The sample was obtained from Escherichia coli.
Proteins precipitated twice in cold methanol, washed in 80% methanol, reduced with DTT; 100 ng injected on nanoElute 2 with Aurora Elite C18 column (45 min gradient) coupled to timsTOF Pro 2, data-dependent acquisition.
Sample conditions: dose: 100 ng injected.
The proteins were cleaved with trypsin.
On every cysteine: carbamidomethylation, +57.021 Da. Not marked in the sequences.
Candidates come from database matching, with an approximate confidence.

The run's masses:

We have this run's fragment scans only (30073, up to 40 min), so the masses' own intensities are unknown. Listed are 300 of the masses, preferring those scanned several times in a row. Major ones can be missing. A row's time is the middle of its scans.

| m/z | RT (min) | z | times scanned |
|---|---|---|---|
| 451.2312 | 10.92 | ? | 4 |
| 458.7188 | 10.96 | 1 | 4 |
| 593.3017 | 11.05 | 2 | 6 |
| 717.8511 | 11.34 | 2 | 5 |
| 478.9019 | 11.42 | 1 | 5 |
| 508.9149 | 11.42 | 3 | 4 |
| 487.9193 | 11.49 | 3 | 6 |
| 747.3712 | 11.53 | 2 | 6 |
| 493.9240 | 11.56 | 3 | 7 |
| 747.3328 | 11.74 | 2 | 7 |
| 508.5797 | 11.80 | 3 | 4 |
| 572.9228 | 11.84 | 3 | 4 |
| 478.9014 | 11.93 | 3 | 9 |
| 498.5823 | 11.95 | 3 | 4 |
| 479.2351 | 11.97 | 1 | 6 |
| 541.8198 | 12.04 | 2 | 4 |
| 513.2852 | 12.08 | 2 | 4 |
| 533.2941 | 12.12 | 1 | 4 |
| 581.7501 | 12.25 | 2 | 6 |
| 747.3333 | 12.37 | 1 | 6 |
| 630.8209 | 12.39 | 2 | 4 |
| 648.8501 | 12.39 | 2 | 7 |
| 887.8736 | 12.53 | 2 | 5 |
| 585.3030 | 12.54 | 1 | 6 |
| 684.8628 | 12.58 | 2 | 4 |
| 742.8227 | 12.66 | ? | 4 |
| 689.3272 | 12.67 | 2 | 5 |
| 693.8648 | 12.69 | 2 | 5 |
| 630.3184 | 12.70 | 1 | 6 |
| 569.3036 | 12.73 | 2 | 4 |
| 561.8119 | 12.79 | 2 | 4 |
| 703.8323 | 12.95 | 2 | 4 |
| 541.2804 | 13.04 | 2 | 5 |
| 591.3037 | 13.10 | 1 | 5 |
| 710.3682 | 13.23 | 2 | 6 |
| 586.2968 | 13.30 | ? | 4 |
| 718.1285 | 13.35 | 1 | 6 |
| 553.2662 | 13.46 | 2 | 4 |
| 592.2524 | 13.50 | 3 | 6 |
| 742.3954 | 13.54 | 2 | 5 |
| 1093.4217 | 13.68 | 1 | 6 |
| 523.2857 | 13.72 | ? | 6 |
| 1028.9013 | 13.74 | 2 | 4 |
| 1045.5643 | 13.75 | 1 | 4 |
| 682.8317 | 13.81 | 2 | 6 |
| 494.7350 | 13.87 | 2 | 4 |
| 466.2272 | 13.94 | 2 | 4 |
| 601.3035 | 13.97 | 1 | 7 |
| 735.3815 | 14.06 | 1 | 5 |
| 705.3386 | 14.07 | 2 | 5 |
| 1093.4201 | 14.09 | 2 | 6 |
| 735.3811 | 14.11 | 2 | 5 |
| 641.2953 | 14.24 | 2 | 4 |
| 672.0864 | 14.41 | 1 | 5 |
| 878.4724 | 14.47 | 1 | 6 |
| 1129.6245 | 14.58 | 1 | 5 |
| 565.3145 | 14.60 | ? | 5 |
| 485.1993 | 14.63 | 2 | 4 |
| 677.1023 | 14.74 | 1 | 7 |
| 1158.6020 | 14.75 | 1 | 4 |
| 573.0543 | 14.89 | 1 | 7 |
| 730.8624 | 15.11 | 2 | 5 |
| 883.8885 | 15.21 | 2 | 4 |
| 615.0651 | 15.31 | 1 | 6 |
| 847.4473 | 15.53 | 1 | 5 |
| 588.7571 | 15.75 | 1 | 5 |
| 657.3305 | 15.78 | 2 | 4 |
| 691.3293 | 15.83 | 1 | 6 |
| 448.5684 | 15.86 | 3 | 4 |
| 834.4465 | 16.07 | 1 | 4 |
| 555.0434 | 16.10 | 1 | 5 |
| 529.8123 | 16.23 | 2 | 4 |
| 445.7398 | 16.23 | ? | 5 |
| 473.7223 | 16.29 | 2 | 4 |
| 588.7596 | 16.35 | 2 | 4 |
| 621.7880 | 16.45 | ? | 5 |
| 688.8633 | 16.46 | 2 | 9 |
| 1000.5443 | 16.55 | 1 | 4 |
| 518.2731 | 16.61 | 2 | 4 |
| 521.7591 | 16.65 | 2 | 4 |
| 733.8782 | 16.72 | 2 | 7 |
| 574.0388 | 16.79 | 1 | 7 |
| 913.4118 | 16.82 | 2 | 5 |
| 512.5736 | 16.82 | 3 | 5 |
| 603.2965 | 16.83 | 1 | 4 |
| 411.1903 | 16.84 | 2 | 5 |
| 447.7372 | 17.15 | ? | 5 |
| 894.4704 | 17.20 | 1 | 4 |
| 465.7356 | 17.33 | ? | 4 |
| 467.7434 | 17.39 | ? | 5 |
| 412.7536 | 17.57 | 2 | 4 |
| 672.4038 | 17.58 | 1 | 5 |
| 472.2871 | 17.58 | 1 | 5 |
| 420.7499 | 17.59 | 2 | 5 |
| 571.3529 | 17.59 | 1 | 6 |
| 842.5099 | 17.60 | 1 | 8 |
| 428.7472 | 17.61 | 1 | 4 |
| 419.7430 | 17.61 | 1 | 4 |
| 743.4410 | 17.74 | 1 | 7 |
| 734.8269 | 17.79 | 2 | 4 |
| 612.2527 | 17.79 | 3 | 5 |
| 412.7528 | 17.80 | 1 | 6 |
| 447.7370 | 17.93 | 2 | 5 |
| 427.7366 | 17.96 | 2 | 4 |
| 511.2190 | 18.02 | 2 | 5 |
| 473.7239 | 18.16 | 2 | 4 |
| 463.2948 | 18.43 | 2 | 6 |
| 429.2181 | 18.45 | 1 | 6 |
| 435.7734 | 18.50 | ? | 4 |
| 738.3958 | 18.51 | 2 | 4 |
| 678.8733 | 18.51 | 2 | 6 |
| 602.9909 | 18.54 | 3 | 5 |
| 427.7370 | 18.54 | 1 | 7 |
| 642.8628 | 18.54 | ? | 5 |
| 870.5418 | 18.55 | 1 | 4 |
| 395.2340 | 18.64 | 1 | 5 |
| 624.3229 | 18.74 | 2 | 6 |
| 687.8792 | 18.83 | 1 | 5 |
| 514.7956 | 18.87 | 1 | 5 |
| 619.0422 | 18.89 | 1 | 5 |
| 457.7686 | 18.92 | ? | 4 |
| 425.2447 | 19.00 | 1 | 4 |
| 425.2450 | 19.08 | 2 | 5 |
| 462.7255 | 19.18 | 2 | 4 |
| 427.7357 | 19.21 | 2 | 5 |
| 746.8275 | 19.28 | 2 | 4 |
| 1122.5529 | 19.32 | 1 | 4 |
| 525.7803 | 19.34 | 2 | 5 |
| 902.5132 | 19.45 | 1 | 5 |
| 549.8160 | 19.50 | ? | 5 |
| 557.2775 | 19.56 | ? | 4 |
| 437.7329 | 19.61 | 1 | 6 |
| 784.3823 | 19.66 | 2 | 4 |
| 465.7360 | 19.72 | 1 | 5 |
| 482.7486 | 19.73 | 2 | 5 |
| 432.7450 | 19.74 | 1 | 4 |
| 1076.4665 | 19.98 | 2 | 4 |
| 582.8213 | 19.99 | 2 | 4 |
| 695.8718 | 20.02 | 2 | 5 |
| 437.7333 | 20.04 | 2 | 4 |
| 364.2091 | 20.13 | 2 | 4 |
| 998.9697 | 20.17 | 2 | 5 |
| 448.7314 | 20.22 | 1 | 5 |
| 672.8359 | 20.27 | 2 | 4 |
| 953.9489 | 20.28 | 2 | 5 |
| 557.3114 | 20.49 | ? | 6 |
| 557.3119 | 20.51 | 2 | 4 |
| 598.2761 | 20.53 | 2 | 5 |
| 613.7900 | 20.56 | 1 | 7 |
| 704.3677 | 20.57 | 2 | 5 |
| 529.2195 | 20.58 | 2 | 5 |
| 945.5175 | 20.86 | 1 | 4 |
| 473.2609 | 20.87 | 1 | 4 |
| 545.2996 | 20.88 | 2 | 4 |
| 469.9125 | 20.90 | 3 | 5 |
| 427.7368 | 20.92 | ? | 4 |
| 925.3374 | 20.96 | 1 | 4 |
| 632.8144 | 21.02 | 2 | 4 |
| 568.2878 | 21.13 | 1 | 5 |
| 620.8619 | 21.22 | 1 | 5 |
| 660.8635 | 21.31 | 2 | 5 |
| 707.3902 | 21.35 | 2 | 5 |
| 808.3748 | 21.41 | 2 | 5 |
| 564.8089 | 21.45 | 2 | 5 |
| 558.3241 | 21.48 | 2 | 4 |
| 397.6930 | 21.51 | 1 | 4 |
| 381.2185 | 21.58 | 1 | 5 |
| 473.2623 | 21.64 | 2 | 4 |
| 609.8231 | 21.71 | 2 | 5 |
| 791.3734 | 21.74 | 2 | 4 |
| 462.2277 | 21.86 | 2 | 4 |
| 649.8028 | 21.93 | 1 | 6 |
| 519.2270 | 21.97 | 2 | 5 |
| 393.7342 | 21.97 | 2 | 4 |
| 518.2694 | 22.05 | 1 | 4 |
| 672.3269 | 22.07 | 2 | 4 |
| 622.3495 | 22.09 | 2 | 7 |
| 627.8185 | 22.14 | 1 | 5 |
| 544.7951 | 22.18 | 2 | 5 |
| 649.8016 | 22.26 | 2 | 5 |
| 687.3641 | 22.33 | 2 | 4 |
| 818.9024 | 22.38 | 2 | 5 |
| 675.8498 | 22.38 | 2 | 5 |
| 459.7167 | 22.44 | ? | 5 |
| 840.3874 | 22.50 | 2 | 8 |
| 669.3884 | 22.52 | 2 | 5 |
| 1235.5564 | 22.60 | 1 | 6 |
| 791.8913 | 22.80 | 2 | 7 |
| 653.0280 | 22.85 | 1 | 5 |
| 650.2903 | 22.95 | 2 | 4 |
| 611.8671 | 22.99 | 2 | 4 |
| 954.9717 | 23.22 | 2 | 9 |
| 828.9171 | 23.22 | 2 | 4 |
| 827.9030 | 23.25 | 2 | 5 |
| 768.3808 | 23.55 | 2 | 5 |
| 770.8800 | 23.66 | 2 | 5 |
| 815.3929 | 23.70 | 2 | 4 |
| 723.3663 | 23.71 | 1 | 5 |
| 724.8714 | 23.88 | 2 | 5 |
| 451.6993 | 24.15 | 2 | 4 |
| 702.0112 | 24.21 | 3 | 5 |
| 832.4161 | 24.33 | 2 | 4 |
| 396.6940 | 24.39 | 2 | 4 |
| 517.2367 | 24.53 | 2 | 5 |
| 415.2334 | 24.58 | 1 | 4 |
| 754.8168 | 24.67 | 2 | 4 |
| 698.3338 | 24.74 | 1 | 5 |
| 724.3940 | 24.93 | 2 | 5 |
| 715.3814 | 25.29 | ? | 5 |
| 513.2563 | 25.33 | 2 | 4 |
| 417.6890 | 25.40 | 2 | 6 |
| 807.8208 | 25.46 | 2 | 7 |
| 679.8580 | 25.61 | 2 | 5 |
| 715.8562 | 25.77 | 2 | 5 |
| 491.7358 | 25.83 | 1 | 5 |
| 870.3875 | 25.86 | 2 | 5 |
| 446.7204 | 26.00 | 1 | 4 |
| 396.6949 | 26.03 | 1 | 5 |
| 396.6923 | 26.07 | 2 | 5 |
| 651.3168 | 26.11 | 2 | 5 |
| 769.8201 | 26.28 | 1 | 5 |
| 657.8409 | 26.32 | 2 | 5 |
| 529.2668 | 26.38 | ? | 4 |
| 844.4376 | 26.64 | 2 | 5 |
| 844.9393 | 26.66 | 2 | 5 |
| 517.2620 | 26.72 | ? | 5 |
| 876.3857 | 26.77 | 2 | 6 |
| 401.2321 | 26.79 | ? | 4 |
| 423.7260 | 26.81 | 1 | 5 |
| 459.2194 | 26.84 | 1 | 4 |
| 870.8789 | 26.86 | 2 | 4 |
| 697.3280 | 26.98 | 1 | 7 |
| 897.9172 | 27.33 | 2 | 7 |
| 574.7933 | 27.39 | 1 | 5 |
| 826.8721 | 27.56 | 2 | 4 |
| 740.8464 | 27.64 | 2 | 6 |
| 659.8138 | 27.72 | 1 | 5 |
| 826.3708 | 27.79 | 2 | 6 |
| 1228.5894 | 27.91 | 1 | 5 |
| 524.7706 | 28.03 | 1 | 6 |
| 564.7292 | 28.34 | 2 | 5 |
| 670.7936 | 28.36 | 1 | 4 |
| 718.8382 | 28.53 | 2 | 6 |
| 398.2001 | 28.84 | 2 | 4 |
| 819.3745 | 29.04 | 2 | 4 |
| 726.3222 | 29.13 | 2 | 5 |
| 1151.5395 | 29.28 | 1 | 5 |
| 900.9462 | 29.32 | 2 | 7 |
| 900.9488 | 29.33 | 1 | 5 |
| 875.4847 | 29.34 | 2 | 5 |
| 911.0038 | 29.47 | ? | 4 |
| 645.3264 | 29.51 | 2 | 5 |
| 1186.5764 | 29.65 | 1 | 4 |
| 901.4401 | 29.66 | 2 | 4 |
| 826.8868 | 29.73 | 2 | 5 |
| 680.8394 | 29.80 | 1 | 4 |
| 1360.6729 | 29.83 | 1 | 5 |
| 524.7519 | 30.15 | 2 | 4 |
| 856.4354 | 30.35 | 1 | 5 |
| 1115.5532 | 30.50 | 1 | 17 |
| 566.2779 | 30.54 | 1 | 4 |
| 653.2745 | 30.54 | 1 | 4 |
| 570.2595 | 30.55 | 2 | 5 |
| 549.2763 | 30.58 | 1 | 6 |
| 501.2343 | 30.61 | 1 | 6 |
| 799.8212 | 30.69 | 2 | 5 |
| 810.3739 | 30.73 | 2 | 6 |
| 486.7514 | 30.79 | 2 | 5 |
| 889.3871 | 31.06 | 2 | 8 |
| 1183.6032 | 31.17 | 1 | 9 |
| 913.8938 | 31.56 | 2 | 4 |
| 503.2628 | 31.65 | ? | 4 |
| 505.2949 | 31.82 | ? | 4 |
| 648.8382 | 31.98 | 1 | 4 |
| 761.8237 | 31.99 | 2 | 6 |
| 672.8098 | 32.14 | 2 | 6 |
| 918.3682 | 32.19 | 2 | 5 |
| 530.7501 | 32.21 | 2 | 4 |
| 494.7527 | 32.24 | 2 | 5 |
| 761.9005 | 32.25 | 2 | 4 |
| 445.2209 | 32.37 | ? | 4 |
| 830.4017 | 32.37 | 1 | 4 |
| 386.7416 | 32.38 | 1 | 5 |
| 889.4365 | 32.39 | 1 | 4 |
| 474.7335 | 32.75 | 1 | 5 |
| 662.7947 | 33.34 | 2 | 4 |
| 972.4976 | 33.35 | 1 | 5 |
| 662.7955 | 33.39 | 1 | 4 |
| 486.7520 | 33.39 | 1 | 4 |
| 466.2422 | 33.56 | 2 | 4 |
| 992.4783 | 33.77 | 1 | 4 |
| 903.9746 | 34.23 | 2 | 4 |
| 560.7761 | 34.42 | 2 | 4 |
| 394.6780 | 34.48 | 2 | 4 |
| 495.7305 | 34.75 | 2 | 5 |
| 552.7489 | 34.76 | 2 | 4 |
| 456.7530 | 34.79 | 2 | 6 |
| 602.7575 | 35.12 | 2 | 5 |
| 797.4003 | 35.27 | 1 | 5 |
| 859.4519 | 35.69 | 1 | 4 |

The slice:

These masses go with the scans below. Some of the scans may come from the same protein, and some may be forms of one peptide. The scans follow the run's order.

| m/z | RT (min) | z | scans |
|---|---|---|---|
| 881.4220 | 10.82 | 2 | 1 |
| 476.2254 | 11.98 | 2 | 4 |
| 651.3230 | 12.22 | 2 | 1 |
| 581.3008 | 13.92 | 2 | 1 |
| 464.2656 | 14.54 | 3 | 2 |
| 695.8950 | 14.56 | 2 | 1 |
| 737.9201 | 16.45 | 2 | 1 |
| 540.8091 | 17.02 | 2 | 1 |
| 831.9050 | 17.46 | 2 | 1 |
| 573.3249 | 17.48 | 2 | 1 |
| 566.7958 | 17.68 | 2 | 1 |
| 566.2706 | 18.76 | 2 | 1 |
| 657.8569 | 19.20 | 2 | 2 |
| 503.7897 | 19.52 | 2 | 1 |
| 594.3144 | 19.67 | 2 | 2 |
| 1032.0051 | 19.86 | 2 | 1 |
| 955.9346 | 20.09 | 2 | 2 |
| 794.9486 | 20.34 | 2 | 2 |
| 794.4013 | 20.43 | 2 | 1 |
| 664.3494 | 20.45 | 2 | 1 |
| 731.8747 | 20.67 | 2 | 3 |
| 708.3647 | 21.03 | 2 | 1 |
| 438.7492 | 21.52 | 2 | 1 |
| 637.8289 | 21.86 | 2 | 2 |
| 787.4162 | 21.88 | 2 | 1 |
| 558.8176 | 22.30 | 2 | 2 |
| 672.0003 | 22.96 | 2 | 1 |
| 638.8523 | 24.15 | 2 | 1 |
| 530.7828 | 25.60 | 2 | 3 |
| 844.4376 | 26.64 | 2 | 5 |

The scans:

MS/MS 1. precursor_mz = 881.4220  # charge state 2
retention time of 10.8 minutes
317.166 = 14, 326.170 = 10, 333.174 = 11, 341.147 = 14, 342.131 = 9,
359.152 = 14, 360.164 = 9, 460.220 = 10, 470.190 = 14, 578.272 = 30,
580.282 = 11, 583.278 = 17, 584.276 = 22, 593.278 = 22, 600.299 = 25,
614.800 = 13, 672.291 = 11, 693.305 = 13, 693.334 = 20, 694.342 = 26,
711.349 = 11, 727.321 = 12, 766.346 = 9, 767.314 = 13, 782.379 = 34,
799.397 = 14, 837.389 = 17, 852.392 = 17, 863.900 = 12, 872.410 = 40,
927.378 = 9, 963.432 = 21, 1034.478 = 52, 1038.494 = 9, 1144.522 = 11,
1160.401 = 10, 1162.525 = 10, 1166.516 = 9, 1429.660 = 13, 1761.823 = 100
Ranking: {"QTEQLQAQQESSADKA": "90%"}
From: Putative symporter YfeH (yfeH, P39836)
Explained peaks: 333.174: y3 | 341.147: b3-H2O | 342.131: b3-NH3 | 359.152: b3 | 470.190: b4-NH3 | 578.272: y6 | 583.278: b5-NH3 | 600.299: b5 | 693.334: y13-H2O++ | 782.379: b7-NH3 | 799.397: b7 | 872.410: prec-H2O++ | 963.432: y9 | 1034.478: y10 | 1038.494: b9-NH3 | 1144.522: y11-H2O | 1162.525: y11 | 1166.516: b10-H2O | 1429.660: b13 | 1761.823: prec

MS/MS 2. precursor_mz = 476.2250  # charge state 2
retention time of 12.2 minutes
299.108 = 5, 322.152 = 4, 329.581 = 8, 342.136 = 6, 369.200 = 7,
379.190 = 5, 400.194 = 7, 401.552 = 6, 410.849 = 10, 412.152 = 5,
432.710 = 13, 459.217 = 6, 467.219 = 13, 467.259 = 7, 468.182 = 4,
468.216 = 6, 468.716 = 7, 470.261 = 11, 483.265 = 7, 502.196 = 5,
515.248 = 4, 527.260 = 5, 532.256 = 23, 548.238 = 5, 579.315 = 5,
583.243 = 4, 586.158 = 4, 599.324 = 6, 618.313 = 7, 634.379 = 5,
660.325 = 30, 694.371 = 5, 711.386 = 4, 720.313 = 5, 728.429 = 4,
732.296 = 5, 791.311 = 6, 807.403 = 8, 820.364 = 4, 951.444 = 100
Ranking: {"SGFQYHGR": "99%"}
From: Large ribosomal subunit protein uL18 (rplR, P0C020)
Explained peaks: 322.152: y5-NH3++ | 369.200: y3 | 432.710: y7++ | 467.219: prec-H2O++ | 532.256: y4 | 583.243: b5 | 660.325: y5 | 720.313: b6 | 807.403: y6 | 951.444: prec

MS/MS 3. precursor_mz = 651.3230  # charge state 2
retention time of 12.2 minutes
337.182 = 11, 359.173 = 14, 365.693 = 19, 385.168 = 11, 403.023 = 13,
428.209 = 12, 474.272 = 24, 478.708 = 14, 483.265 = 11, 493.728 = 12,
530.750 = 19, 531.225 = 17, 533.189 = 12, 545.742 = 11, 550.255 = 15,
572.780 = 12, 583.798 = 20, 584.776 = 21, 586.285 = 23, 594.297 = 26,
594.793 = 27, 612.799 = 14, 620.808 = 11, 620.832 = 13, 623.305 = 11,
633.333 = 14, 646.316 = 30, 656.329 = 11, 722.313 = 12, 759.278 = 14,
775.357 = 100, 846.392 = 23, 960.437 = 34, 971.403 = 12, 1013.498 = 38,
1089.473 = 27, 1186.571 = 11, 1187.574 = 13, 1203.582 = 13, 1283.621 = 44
Ranking: {"VLENAEGDRTTP": "99%"}
From: Chaperone protein DnaK (dnaK, P0A6Z0)
Explained peaks: 474.272: y4 | 584.776: b11-H2O++ | 646.316: y6 | 656.329: b6 | 775.357: y7 | 846.392: y8 | 960.437: y9 | 1089.473: y10 | 1186.571: b11 | 1187.574: b11 isotope

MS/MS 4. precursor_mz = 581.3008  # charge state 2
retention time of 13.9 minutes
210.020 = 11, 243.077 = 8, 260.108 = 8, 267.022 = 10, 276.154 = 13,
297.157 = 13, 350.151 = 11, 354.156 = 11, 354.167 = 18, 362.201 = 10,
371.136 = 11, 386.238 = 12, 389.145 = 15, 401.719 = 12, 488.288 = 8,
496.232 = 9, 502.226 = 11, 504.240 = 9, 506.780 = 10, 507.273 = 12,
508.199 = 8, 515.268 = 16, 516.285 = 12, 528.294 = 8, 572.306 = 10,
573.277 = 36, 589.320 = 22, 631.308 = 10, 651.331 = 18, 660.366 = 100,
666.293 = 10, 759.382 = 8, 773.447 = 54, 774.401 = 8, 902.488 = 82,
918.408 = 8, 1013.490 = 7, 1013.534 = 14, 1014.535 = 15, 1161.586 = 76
Ranking: {"MQELAQVSQK": "99%"}
From: Chaperone protein DnaK (dnaK, P0A6Z0)
Explained peaks: 243.077: b2-NH3 | 260.108: b2 | 362.201: y3 | 371.136: b3-H2O | 389.145: b3 | 502.226: b4 | 506.780: y9-H2O++ | 507.273: y9-NH3++ | 572.306: prec-H2O++ | 573.277: b5 | 589.320: y5 | 660.366: y6 | 773.447: y7 | 902.488: y8 | 1013.534: y9-NH3 | 1014.535: y9-NH3 isotope | 1161.586: prec

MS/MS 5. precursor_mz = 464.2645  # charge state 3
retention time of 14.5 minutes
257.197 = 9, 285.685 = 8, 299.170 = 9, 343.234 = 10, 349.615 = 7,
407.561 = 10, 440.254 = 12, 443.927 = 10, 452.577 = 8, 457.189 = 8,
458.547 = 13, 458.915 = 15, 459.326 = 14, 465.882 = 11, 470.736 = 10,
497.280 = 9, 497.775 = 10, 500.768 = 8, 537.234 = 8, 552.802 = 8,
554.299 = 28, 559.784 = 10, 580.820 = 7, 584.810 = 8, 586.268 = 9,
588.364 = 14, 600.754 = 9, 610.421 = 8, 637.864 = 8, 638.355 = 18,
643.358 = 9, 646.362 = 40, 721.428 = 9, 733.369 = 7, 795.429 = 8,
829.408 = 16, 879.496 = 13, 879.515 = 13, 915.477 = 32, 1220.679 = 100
Ranking: {"VALNNGTLQHPVK": "99%"}
From: Small ribosomal subunit protein uS5 (rpsE, P0A7W3)
Explained peaks: 299.170: int. ALN | 343.234: y3 | 407.561: y11+++ | 440.254: y8++ | 497.280: y9++ | 554.299: y10++ | 646.362: y12++ | 721.428: y6 | 879.496: y8 | 1220.679: y11

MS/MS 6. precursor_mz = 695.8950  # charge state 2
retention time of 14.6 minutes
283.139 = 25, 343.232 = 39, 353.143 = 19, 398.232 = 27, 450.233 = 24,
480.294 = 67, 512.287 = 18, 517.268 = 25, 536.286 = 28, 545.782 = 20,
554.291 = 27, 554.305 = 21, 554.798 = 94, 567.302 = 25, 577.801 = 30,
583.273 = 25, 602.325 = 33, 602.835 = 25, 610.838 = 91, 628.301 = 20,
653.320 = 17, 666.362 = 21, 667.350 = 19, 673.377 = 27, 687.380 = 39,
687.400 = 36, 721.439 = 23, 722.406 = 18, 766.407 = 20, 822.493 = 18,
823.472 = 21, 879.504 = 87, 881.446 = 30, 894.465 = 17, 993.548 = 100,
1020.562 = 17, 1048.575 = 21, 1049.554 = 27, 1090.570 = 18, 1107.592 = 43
Same neutral mass as scan 5, at another charge and at about the same time. The peaks in common include that scan's y3, y6, y8 and y10++.
Ranking: {"VALNNGTLQHPVK": "99%"}
From: Small ribosomal subunit protein uS5 (rpsE, P0A7W3)
Explained peaks: 343.232: y3 | 398.232: b4 | 480.294: y4 | 512.287: b5 | 545.782: y10-NH3++ | 554.305: y10++ | 602.325: y11-NH3++ | 610.838: y11++ | 653.320: b7-NH3 | 687.380: prec-NH3++ | 721.439: y6 | 766.407: b8-NH3 | 822.493: y7 | 879.504: y8 | 894.465: b9-NH3 | 993.548: y9 | 1090.570: y10-NH3 | 1107.592: y10

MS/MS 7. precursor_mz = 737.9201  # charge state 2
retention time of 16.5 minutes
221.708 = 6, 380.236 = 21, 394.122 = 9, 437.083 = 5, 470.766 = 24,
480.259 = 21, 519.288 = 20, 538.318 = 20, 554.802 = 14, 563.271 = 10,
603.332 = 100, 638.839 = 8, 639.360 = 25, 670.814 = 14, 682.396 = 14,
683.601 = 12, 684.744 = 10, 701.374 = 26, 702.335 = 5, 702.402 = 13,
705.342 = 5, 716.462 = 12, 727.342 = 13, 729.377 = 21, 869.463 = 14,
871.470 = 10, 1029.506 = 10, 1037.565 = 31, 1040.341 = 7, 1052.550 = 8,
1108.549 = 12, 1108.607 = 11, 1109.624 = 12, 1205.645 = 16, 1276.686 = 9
Ranking: {"VVAPAPAPAPEVQTK": "99%"}
From: Outer membrane protein A (ompA, P0A911)
Explained peaks: 470.766: y9++ | 519.288: y10++ | 554.802: y11++ | 603.332: y12++ | 638.839: y13++ | 701.374: y6 | 869.463: y8 | 1037.565: y10 | 1108.607: y11 | 1205.645: y12 | 1276.686: y13

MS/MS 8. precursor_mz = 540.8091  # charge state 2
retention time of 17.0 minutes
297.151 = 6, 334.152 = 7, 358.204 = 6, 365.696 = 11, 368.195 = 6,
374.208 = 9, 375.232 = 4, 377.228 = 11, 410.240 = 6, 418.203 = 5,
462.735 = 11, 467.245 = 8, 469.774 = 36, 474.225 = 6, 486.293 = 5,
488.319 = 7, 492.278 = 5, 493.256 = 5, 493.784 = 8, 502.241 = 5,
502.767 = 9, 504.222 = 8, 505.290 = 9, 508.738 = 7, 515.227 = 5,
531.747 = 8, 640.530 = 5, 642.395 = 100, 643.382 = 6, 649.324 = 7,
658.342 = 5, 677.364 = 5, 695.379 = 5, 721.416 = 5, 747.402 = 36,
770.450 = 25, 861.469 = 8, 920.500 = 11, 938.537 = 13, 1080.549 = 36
Ranking: {"AAPAQPGLLSR": "99%"}
From: Ribonuclease E (rne, P21513)
Explained peaks: 358.204: y3-NH3 | 368.195: int. APAQ | 375.232: y3 | 469.774: y9++ | 488.319: y4 | 505.290: y10++ | 642.395: y6 | 770.450: y7 | 938.537: y9

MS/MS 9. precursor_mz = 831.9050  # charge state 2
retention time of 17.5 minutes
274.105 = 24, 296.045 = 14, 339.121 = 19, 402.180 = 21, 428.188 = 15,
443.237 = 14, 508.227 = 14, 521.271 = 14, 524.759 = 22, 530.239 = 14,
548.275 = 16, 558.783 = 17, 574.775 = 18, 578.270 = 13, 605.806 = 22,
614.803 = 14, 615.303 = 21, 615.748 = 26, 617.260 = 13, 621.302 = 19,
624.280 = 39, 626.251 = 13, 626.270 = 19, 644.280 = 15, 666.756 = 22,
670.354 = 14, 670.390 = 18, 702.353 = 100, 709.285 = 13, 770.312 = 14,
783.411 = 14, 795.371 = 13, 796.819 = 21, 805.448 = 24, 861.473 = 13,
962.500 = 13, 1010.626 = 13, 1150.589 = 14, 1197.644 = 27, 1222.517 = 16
Ranking: {"MQPASEGTGIIAGGAM(ox)R": "70%"}
From: Small ribosomal subunit protein uS5 (rpsE, P0A7W3), if the peptide is right
Explained peaks: 274.105: int. SEG | 428.188: b4 | 443.237: y5-CH4SO | 578.270: y6 | 626.251: b6-H2O | 644.280: b6 | 670.354: y15-CH4SO++ | 702.353: y15++ | 861.473: y9 | 962.500: y10

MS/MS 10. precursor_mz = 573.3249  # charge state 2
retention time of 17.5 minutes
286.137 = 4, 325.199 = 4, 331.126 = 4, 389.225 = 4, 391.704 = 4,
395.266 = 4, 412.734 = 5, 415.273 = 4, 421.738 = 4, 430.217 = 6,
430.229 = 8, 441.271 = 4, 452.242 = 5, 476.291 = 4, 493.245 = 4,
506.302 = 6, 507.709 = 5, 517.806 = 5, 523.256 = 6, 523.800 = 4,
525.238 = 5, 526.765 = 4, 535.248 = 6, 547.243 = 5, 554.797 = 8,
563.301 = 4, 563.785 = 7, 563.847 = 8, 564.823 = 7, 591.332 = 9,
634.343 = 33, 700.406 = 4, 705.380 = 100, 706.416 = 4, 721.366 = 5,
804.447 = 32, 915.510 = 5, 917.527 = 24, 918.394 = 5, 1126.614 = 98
Ranking: {"EVLVAASTVEK": "99%"}
From: Large ribosomal subunit protein uL18 (rplR, P0C020)
Explained peaks: 441.271: b4 | 563.301: y5 | 634.343: y6 | 705.380: y7 | 804.447: y8 | 917.527: y9

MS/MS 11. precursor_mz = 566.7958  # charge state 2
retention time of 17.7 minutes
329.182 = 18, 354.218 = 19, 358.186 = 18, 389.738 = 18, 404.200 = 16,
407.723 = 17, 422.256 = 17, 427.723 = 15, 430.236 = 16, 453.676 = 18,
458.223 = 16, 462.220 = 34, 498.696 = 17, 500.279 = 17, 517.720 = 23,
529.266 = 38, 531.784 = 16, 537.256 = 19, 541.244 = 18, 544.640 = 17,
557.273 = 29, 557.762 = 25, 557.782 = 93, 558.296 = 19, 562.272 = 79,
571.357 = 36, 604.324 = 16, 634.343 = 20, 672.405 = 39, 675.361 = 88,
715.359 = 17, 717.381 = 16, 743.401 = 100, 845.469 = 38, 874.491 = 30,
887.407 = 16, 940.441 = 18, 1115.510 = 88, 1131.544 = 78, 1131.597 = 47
Ranking: {"EGTGIIAGGAMR": "60%"}
From: Small ribosomal subunit protein uS5 (rpsE, P0A7W3), if the peptide is right
Explained peaks: 329.182: int. GTGI | 458.223: b5 | 557.782: prec-H2O++ | 562.272: y6 | 675.361: y7 | 845.469: y9 | 940.441: b11-H2O

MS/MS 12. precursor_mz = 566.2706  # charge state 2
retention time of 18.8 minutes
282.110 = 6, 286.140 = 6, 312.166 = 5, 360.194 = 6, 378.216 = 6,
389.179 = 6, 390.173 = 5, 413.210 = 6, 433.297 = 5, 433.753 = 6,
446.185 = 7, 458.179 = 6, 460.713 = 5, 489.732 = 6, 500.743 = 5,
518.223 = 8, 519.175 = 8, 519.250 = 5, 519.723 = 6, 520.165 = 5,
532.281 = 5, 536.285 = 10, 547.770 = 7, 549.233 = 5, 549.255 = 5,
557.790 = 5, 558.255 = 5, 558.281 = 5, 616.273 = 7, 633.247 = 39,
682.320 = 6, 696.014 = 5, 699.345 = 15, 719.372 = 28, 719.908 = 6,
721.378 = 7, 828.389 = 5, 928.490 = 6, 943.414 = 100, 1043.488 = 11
Ranking: {"NPVPQYEDVA": "90%"}
From: Low-affinity putrescine importer PlaP (plaP, P0AA48)
Explained peaks: 286.140: y3-H2O | 389.179: int. PQY | 518.223: int. PQYE | 519.250: b5-NH3 | 536.285: b5 | 633.247: int. PQYED | 682.320: b6-NH3 | 699.345: b6 | 828.389: b7 | 943.414: b8

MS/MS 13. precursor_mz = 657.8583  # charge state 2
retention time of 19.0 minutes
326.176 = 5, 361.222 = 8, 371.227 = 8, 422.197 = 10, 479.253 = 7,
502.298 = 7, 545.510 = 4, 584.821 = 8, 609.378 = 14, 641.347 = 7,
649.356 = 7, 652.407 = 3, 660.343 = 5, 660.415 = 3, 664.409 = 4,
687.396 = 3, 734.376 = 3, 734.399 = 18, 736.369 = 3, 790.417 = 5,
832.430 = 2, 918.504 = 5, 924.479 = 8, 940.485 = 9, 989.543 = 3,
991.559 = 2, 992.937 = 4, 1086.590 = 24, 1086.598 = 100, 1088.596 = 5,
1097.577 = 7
Ranking: {"EVPAAIQKAMEK": "90%"}
From: Small ribosomal subunit protein uS5 (rpsE, P0A7W3)
Explained peaks: 326.176: b3 | 584.821: y11-NH3++ | 734.376: y6 | 918.504: y8 | 989.543: y9 | 1086.598: y10

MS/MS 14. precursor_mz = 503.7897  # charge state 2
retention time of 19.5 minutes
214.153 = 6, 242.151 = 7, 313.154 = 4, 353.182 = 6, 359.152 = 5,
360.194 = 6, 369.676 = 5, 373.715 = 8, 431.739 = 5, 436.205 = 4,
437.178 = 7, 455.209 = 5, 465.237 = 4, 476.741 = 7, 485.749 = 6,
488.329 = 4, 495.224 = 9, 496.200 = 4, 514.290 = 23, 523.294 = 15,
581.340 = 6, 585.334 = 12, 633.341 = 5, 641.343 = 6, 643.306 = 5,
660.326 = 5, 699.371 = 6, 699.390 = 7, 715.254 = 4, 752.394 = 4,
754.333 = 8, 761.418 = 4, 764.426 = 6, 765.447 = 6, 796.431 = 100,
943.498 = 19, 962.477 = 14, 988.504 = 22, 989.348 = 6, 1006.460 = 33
Ranking: {"PIPNLPEAR": "98%"}
From: Ribonuclease I (rna, P21338)
Explained peaks: 585.334: y5 | 699.371: y6 | 761.418: b7 | 796.431: y7

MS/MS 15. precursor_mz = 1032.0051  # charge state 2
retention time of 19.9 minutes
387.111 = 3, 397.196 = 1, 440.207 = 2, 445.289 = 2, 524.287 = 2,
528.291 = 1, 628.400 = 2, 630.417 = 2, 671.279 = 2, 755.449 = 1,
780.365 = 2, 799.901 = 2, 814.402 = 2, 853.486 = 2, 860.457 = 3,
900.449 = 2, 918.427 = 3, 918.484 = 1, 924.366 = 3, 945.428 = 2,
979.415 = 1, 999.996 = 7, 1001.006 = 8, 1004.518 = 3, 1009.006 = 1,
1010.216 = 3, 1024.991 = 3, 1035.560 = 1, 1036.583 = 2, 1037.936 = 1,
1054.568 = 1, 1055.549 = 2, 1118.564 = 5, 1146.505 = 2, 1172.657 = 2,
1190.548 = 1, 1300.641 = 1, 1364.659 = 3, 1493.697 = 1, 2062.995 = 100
Ranking: {"ATIDGLENMNSPEM(ox)VAAKR": "90%"}
From: Small ribosomal subunit protein uS5 (rpsE, P0A7W3)
Explained peaks: 440.207: b5-H2O | 445.289: y4 | 814.402: b8 | 853.486: y8-CH4SO | 900.449: y8-NH3 | 945.428: b9 | 999.996: prec-CH4SO++ | 1004.518: y9 | 1054.568: y10-CH4SO | 1118.564: y10 | 1146.505: b11 | 2062.995: prec

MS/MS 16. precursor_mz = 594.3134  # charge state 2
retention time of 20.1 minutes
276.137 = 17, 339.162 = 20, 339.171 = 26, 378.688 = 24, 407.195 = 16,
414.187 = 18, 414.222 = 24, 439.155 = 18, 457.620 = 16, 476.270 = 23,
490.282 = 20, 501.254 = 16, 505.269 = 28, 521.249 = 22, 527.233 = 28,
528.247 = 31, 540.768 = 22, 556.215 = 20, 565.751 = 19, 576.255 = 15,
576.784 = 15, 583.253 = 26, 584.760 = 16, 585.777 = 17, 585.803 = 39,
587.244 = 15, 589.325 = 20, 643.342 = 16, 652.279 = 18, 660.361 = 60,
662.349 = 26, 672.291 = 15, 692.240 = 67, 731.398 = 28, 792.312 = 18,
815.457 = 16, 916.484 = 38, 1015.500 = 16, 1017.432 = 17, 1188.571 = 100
Ranking: {"VGNWAGVTVER": "60%"}
From: Fe(2+) transporter FeoB (feoB, Q8XED4), if the peptide is right
Explained peaks: 528.247: b5 | 585.803: prec-NH3++ | 643.342: y6-NH3 | 660.361: y6 | 731.398: y7

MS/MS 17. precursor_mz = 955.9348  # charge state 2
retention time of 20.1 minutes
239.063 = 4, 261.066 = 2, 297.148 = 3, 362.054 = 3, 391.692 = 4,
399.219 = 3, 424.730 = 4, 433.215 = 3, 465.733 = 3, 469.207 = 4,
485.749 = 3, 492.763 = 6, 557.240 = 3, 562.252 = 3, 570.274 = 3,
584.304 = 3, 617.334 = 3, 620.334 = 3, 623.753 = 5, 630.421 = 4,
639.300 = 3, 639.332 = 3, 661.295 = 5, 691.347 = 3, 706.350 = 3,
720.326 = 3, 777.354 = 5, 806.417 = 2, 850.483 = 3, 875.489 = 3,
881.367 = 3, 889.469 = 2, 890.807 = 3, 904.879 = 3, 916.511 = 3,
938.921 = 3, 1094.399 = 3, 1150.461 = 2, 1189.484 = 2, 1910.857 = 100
Ranking: {"LPSTCFAEEDGSIANSGR": "90%"}
From: Formate dehydrogenase, nitrate-inducible, major subunit (fdnG, P24183)
Explained peaks: 399.219: b4 | 433.215: y4 | 617.334: y6 | 777.354: b7 | 1150.461: b10 | 1189.484: b11-H2O

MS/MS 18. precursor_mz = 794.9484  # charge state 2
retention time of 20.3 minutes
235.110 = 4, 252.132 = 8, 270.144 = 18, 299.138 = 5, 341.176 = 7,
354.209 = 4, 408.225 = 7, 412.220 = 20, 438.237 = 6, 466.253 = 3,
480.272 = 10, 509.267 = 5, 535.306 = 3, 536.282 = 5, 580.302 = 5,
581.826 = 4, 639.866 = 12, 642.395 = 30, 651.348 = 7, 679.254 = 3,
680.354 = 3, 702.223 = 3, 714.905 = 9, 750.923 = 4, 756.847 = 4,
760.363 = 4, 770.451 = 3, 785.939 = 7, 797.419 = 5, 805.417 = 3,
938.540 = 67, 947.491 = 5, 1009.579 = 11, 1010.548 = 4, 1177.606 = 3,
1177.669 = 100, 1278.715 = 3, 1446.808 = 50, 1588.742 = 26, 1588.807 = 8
Against scan 8, this peptide measures about 508.28 Da heavier. Recurring here: scan 8's y6, y7 and y9.
Ranking: {"AAPATPAAPAQPGLLSR": "99%"}
From: Ribonuclease E (rne, P21513)
Explained peaks: 252.132: int. PAT-H2O | 270.144: int. PAT | 408.225: int. PAAPA | 412.220: b5 | 438.237: int. PATPA | 509.267: b6 | 536.282: int. PAAPAQ | 580.302: b7 | 639.866: y13++ | 642.395: y6 | 651.348: b8 | 714.905: y15-H2O++ | 750.923: y16-NH3++ | 770.451: y7 | 785.939: prec-H2O++ | 938.540: y9 | 947.491: b11 | 1009.579: y10 | 1177.669: y12 | 1278.715: y13 | 1446.808: y15

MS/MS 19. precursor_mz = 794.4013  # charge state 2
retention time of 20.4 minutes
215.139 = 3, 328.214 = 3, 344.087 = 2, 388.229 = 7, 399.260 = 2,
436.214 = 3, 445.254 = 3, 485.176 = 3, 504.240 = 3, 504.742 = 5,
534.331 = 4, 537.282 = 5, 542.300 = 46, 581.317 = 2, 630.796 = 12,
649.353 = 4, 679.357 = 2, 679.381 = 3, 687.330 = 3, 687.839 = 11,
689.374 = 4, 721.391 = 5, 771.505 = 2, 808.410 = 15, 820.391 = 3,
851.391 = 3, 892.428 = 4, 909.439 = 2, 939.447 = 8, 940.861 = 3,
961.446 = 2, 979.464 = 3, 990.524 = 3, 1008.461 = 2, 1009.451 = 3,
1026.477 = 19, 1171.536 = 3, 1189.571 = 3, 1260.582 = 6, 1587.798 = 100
Ranking: {"TLIAYSMEHPGAAAR": "99%"}
From: Large ribosomal subunit protein uL10 (rplJ, P0A7J5)
Explained peaks: 215.139: b2 | 388.229: y4 | 399.260: b4 | 445.254: y5 | 504.742: y10-H2O++ | 542.300: y6 | 630.796: y12++ | 649.353: b6 | 679.357: y7 | 687.330: y13++ | 808.410: y8 | 909.439: b8 | 939.447: y9 | 1008.461: y10-H2O | 1009.451: y10-NH3 | 1026.477: y10 | 1171.536: y11-H2O | 1260.582: y12 | 1587.798: prec

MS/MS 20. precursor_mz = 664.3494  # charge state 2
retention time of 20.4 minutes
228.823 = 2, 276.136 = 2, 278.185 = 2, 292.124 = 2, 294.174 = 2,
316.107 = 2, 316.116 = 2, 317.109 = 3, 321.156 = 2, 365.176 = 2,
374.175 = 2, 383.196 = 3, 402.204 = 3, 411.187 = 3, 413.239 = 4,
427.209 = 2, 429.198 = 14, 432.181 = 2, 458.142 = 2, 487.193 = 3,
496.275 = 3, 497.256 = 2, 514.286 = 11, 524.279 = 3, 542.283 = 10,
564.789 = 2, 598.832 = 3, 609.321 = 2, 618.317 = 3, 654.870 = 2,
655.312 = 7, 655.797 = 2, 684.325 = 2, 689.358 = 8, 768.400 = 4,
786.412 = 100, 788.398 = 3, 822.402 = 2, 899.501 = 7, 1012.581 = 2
Ranking: {"EGELIPASQIDR": "90%"}
From: Large ribosomal subunit protein uL10 (rplJ, P0A7J5)
Explained peaks: 316.116: b3 | 411.187: b4-H2O | 413.239: int. GELI | 429.198: b4 | 514.286: a5 | 524.279: b5-H2O | 542.283: b5 | 618.317: y5 | 689.358: y6 | 768.400: y7-H2O | 786.412: y7 | 899.501: y8 | 1012.581: y9

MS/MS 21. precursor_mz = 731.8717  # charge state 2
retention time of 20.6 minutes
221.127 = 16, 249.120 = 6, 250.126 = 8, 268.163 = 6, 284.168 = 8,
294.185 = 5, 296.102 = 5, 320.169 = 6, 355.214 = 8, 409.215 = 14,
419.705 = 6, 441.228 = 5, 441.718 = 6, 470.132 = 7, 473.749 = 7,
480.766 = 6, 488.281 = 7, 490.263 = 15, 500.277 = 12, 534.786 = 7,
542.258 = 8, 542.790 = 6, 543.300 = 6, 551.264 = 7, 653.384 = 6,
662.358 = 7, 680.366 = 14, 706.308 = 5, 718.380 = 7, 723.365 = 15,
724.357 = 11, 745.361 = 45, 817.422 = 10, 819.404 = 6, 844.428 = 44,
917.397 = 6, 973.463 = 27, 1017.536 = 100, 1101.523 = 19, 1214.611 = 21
Ranking: {"TFLQEVNNDQVR": "85%"}
From: ATP-dependent zinc metalloprotease FtsH (ftsH, Q8X9L0)
Explained peaks: 221.127: a2 | 249.120: b2 | 490.263: b4 | 542.258: y9-H2O++ | 551.264: y9++ | 718.380: b6 | 723.365: prec-NH3++ | 745.361: y6 | 844.428: y7 | 973.463: y8 | 1101.523: y9 | 1214.611: y10

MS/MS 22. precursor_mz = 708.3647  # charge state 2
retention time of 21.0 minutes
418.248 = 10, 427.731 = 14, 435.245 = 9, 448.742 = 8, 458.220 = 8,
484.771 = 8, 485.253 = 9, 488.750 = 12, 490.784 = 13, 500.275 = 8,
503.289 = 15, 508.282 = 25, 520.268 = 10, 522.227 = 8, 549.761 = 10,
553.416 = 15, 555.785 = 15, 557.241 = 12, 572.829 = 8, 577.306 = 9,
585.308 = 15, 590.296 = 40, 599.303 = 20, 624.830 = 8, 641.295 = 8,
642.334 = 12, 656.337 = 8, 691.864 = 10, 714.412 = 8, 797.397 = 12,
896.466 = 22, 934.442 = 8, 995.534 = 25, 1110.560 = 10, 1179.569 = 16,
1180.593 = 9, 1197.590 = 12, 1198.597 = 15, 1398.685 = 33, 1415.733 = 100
Ranking: {"VFQTHSPVVDSIS": "70%"}
From: Large ribosomal subunit protein bL19 (rplS, P0A7K8), if the peptide is right
Explained peaks: 448.742: b8++ | 520.268: y5 | 555.785: b10++ | 590.296: b11-H2O++ | 599.303: b11++ | 797.397: b7 | 896.466: b8 | 995.534: b9 | 1110.560: b10 | 1179.569: b11-H2O | 1197.590: b11 | 1198.597: b11 isotope

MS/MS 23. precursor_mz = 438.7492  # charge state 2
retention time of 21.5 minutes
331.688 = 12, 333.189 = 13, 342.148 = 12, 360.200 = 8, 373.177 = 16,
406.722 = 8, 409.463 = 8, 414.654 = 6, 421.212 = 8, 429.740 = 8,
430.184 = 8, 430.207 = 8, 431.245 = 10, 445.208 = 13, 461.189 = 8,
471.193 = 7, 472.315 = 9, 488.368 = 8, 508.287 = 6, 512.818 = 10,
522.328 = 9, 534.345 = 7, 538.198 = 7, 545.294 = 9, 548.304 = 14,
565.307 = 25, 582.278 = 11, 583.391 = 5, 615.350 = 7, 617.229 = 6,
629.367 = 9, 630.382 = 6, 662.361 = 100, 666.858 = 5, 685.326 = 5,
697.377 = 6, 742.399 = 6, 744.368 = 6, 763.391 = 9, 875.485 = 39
Ranking: {"TLPGVFSR": "95%"}
From: Ribosomal RNA small subunit methyltransferase C (rsmC, Q8X510)
Explained peaks: 331.688: y6++ | 429.740: prec-H2O++ | 508.287: y4 | 565.307: y5 | 615.350: b6 | 662.361: y6

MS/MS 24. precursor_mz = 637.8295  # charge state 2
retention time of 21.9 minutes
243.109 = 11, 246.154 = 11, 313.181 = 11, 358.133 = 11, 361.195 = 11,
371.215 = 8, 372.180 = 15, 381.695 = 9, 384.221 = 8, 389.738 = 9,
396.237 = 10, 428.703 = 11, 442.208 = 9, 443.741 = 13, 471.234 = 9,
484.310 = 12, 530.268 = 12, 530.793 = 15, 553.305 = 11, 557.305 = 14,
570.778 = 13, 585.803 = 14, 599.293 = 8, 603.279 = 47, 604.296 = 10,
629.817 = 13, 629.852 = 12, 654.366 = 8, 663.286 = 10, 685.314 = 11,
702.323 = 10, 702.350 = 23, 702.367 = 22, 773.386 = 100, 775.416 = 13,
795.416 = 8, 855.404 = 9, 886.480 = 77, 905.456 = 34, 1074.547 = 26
Ranking: {"SLGMLAVDNQAR": "98%"}
From: Formate dehydrogenase, nitrate-inducible, major subunit (fdnG, P24183)
Explained peaks: 243.109: int. NQ | 246.154: y2 | 358.133: int. DNQ | 443.741: y8++ | 471.234: y4-NH3 | 585.803: y11-NH3++ | 603.279: y5 | 654.366: b7-H2O | 685.314: y6-NH3 | 702.350: y6 | 773.386: y7 | 886.480: y8 | 1074.547: y10

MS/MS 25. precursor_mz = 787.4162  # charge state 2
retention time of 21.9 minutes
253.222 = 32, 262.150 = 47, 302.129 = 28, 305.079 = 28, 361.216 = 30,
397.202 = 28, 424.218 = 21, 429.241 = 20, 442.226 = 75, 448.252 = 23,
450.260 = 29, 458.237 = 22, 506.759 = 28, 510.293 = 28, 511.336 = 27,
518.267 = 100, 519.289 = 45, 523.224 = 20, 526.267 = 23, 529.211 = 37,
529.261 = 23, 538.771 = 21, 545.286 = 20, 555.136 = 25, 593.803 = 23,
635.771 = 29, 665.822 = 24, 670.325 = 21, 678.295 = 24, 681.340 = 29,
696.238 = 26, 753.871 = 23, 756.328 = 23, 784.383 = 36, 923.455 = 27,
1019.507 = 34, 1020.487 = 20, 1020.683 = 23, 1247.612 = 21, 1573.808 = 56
Ranking: {"IVDNINDSALASVSR": "99%"}
From: Fe(2+) transporter FeoB (feoB, Q8XED4)
Explained peaks: 262.150: y2 | 361.216: y3 | 424.218: b4-H2O | 442.226: b4 | 448.252: y4 | 519.289: y5 | 681.340: y13++ | 784.383: b7 | 1019.507: y10 | 1573.808: prec

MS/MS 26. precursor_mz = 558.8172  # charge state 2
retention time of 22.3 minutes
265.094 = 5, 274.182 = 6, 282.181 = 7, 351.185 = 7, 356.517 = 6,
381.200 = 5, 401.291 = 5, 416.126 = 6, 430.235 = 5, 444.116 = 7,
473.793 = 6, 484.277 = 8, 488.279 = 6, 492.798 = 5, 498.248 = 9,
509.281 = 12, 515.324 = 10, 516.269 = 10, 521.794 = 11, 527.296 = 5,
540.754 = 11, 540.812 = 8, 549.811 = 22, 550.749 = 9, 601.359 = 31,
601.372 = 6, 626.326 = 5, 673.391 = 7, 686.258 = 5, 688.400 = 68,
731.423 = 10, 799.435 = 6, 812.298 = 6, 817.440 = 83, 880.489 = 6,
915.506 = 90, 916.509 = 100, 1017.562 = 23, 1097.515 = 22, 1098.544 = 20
Ranking: {"VTVQ(deam)SLDVVR": "99%"}
From: Large ribosomal subunit protein uL3 (rplC, P60440)
Explained peaks: 274.182: y2 | 282.181: b3-H2O | 488.279: y4 | 498.248: b5-H2O | 509.281: y9++ | 516.269: b5 | 549.811: prec-H2O++ | 601.372: y5 | 688.400: y6 | 799.435: y7-H2O | 817.440: y7 | 916.509: y8 | 1017.562: y9

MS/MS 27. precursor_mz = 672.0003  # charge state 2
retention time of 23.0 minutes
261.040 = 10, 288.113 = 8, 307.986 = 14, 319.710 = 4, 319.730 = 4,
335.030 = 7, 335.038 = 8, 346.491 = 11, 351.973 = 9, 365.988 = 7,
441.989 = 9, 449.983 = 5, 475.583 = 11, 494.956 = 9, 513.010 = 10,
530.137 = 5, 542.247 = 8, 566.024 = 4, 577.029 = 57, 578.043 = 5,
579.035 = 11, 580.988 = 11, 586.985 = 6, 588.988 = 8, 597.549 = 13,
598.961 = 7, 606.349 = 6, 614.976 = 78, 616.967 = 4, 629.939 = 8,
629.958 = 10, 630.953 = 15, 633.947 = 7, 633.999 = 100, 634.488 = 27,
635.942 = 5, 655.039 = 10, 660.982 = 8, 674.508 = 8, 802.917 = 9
Ranking: none found

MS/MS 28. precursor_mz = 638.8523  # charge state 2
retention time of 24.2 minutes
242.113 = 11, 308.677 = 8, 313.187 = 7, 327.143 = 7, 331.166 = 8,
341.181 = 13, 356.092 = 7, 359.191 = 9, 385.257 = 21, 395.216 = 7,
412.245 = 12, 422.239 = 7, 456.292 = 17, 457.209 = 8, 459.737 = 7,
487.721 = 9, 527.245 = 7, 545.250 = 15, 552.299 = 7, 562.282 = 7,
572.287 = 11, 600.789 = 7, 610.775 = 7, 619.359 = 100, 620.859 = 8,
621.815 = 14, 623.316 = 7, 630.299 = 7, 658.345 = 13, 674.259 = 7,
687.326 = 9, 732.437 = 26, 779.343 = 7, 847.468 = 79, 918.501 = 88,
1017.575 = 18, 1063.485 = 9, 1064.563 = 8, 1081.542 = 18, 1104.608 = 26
Ranking: {"TASVADIYAPIR": "99%"}
From: Formate dehydrogenase, nitrate-inducible, major subunit (fdnG, P24183)
Explained peaks: 242.113: b3-H2O | 341.181: b4-H2O | 359.191: b4 | 385.257: y3 | 456.292: y4 | 527.245: b6-H2O | 545.250: b6 | 619.359: y5 | 658.345: b7 | 732.437: y6 | 847.468: y7 | 918.501: y8 | 1017.575: y9 | 1104.608: y10

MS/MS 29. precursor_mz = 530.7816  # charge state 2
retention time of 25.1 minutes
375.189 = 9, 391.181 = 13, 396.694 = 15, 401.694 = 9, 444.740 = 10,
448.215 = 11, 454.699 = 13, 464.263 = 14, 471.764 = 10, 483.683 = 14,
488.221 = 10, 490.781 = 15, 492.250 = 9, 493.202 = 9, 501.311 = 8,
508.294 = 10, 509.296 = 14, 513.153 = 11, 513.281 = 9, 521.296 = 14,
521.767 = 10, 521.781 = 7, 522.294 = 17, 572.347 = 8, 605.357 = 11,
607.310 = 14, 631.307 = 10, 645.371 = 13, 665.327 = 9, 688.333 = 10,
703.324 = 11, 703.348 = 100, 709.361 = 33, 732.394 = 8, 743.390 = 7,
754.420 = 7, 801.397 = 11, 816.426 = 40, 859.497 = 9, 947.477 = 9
Ranking: {"IMLPLGECK": "98%"}
From: Ribosomal RNA large subunit methyltransferase K/L (rlmL, P75864)
Explained peaks: 493.202: y4 | 521.781: prec-H2O++ | 703.348: y6 | 754.420: b7 | 816.426: y7 | 947.477: y8

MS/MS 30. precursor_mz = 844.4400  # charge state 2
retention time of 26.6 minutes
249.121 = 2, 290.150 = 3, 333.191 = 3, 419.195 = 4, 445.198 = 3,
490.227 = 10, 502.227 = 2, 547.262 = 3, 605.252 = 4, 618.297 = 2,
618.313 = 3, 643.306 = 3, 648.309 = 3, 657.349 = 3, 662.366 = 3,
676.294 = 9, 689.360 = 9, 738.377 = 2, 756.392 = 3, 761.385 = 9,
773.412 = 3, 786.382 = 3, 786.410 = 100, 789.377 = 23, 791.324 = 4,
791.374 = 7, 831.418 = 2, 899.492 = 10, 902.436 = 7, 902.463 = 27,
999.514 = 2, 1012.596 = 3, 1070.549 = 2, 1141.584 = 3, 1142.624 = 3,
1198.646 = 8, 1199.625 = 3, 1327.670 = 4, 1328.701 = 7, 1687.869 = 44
Against scan 20, this peptide measures about 360.18 Da heavier. Shared peaks include scan 20's y5, y6, y7, y8 and y9. Shifted by that mass: that scan's b3 to 676.294 (b7 here), b4 to 789.377 (b8 here), b5 to 902.463 (b9 here).
Ranking: {"AAAFEGELIPASQIDR": "99%"}
From: Large ribosomal subunit protein uL10 (rplJ, P0A7J5)
Explained peaks: 290.150: y2 | 419.195: int. AAFE | 490.227: b5 | 547.262: b6 | 618.313: y5 | 676.294: b7 | 689.360: y6 | 761.385: a8 | 773.412: y14++ | 786.410: y7 | 789.377: b8 | 899.492: y8 | 902.463: b9 | 999.514: b10 | 1012.596: y9 | 1070.549: b11 | 1198.646: y11 | 1327.670: y12 | 1687.869: prec

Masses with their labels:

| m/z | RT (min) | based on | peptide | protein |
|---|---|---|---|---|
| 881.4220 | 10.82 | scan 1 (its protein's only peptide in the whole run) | QTEQLQAQQESSADKA | yfeH (rests on one peptide) |
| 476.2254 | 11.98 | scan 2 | SGFQYHGR | rplR |
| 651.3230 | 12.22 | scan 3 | VLENAEGDRTTP | dnaK |
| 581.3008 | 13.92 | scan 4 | MQELAQVSQK | dnaK |
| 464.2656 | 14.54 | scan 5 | VALNNGTLQHPVK | rpsE |
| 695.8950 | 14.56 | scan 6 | VALNNGTLQHPVK | rpsE |
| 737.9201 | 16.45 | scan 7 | VVAPAPAPAPEVQTK | ompA |
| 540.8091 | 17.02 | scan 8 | AAPAQPGLLSR | rne |
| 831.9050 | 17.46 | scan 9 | MQPASEGTGIIAGGAM(ox)R (uncertain) | rpsE, if the peptide is right |
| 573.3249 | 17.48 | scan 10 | EVLVAASTVEK | rplR |
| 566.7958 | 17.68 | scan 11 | EGTGIIAGGAMR (uncertain) | rpsE, if the peptide is right |
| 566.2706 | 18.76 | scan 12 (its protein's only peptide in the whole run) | NPVPQYEDVA | plaP (rests on one peptide) |
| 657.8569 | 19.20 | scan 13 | EVPAAIQKAMEK | rpsE |
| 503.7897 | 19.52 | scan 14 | PIPNLPEAR | rna |
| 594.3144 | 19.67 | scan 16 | VGNWAGVTVER (uncertain) | feoB, if the peptide is right |
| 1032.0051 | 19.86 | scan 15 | ATIDGLENMNSPEM(ox)VAAKR | rpsE |
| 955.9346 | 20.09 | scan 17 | LPSTCFAEEDGSIANSGR | fdnG |
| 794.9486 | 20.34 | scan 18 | AAPATPAAPAQPGLLSR | rne |
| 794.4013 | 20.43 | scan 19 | TLIAYSMEHPGAAAR | rplJ |
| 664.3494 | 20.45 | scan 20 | EGELIPASQIDR | rplJ |
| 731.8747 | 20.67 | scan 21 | TFLQEVNNDQVR | ftsH |
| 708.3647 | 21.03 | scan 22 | VFQTHSPVVDSIS (uncertain) | rplS, if the peptide is right |
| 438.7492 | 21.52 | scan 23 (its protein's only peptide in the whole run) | TLPGVFSR | rsmC (rests on one peptide) |
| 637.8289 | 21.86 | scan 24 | SLGMLAVDNQAR | fdnG |
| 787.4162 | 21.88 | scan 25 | IVDNINDSALASVSR | feoB |
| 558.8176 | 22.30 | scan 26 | VTVQ(deam)SLDVVR | rplC |
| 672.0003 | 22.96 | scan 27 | unlabelled | - |
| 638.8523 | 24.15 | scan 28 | TASVADIYAPIR | fdnG |
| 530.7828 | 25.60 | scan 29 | IMLPLGECK | rlmL |
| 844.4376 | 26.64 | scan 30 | AAAFEGELIPASQIDR | rplJ |

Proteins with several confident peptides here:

- Scans 2 and 10: 2 peptides of Large ribosomal subunit protein uL18 (rplR, P0C020). These scans cover residues 46-56 and 95-102 of its 117 residues.
- Scans 3 and 4: 2 peptides of Chaperone protein DnaK (dnaK, P0A6Z0). These scans cover residues 26-37 and 588-597 of its 638 residues.
- Scans 5, 6, 13 and 15: 3 peptides of Small ribosomal subunit protein uS5 (rpsE, P0A7W3). These scans cover residues 55-66, 74-86 and 139-157 of its 167 residues. Scans 9 and 11 may belong here too.
- Scans 8 and 18: 2 peptides of Ribonuclease E (rne, P21513). These scans cover residues 557-573 of its 1061 residues.
- Scans 17, 24 and 28: 3 peptides of Formate dehydrogenase, nitrate-inducible, major subunit (fdnG, P24183). These scans cover residues 183-194, 265-276 and 614-631 of its 1015 residues.
- Scans 19, 20 and 30: 3 peptides of Large ribosomal subunit protein uL10 (rplJ, P0A7J5). These scans cover residues 80-94 and 110-125 of its 165 residues.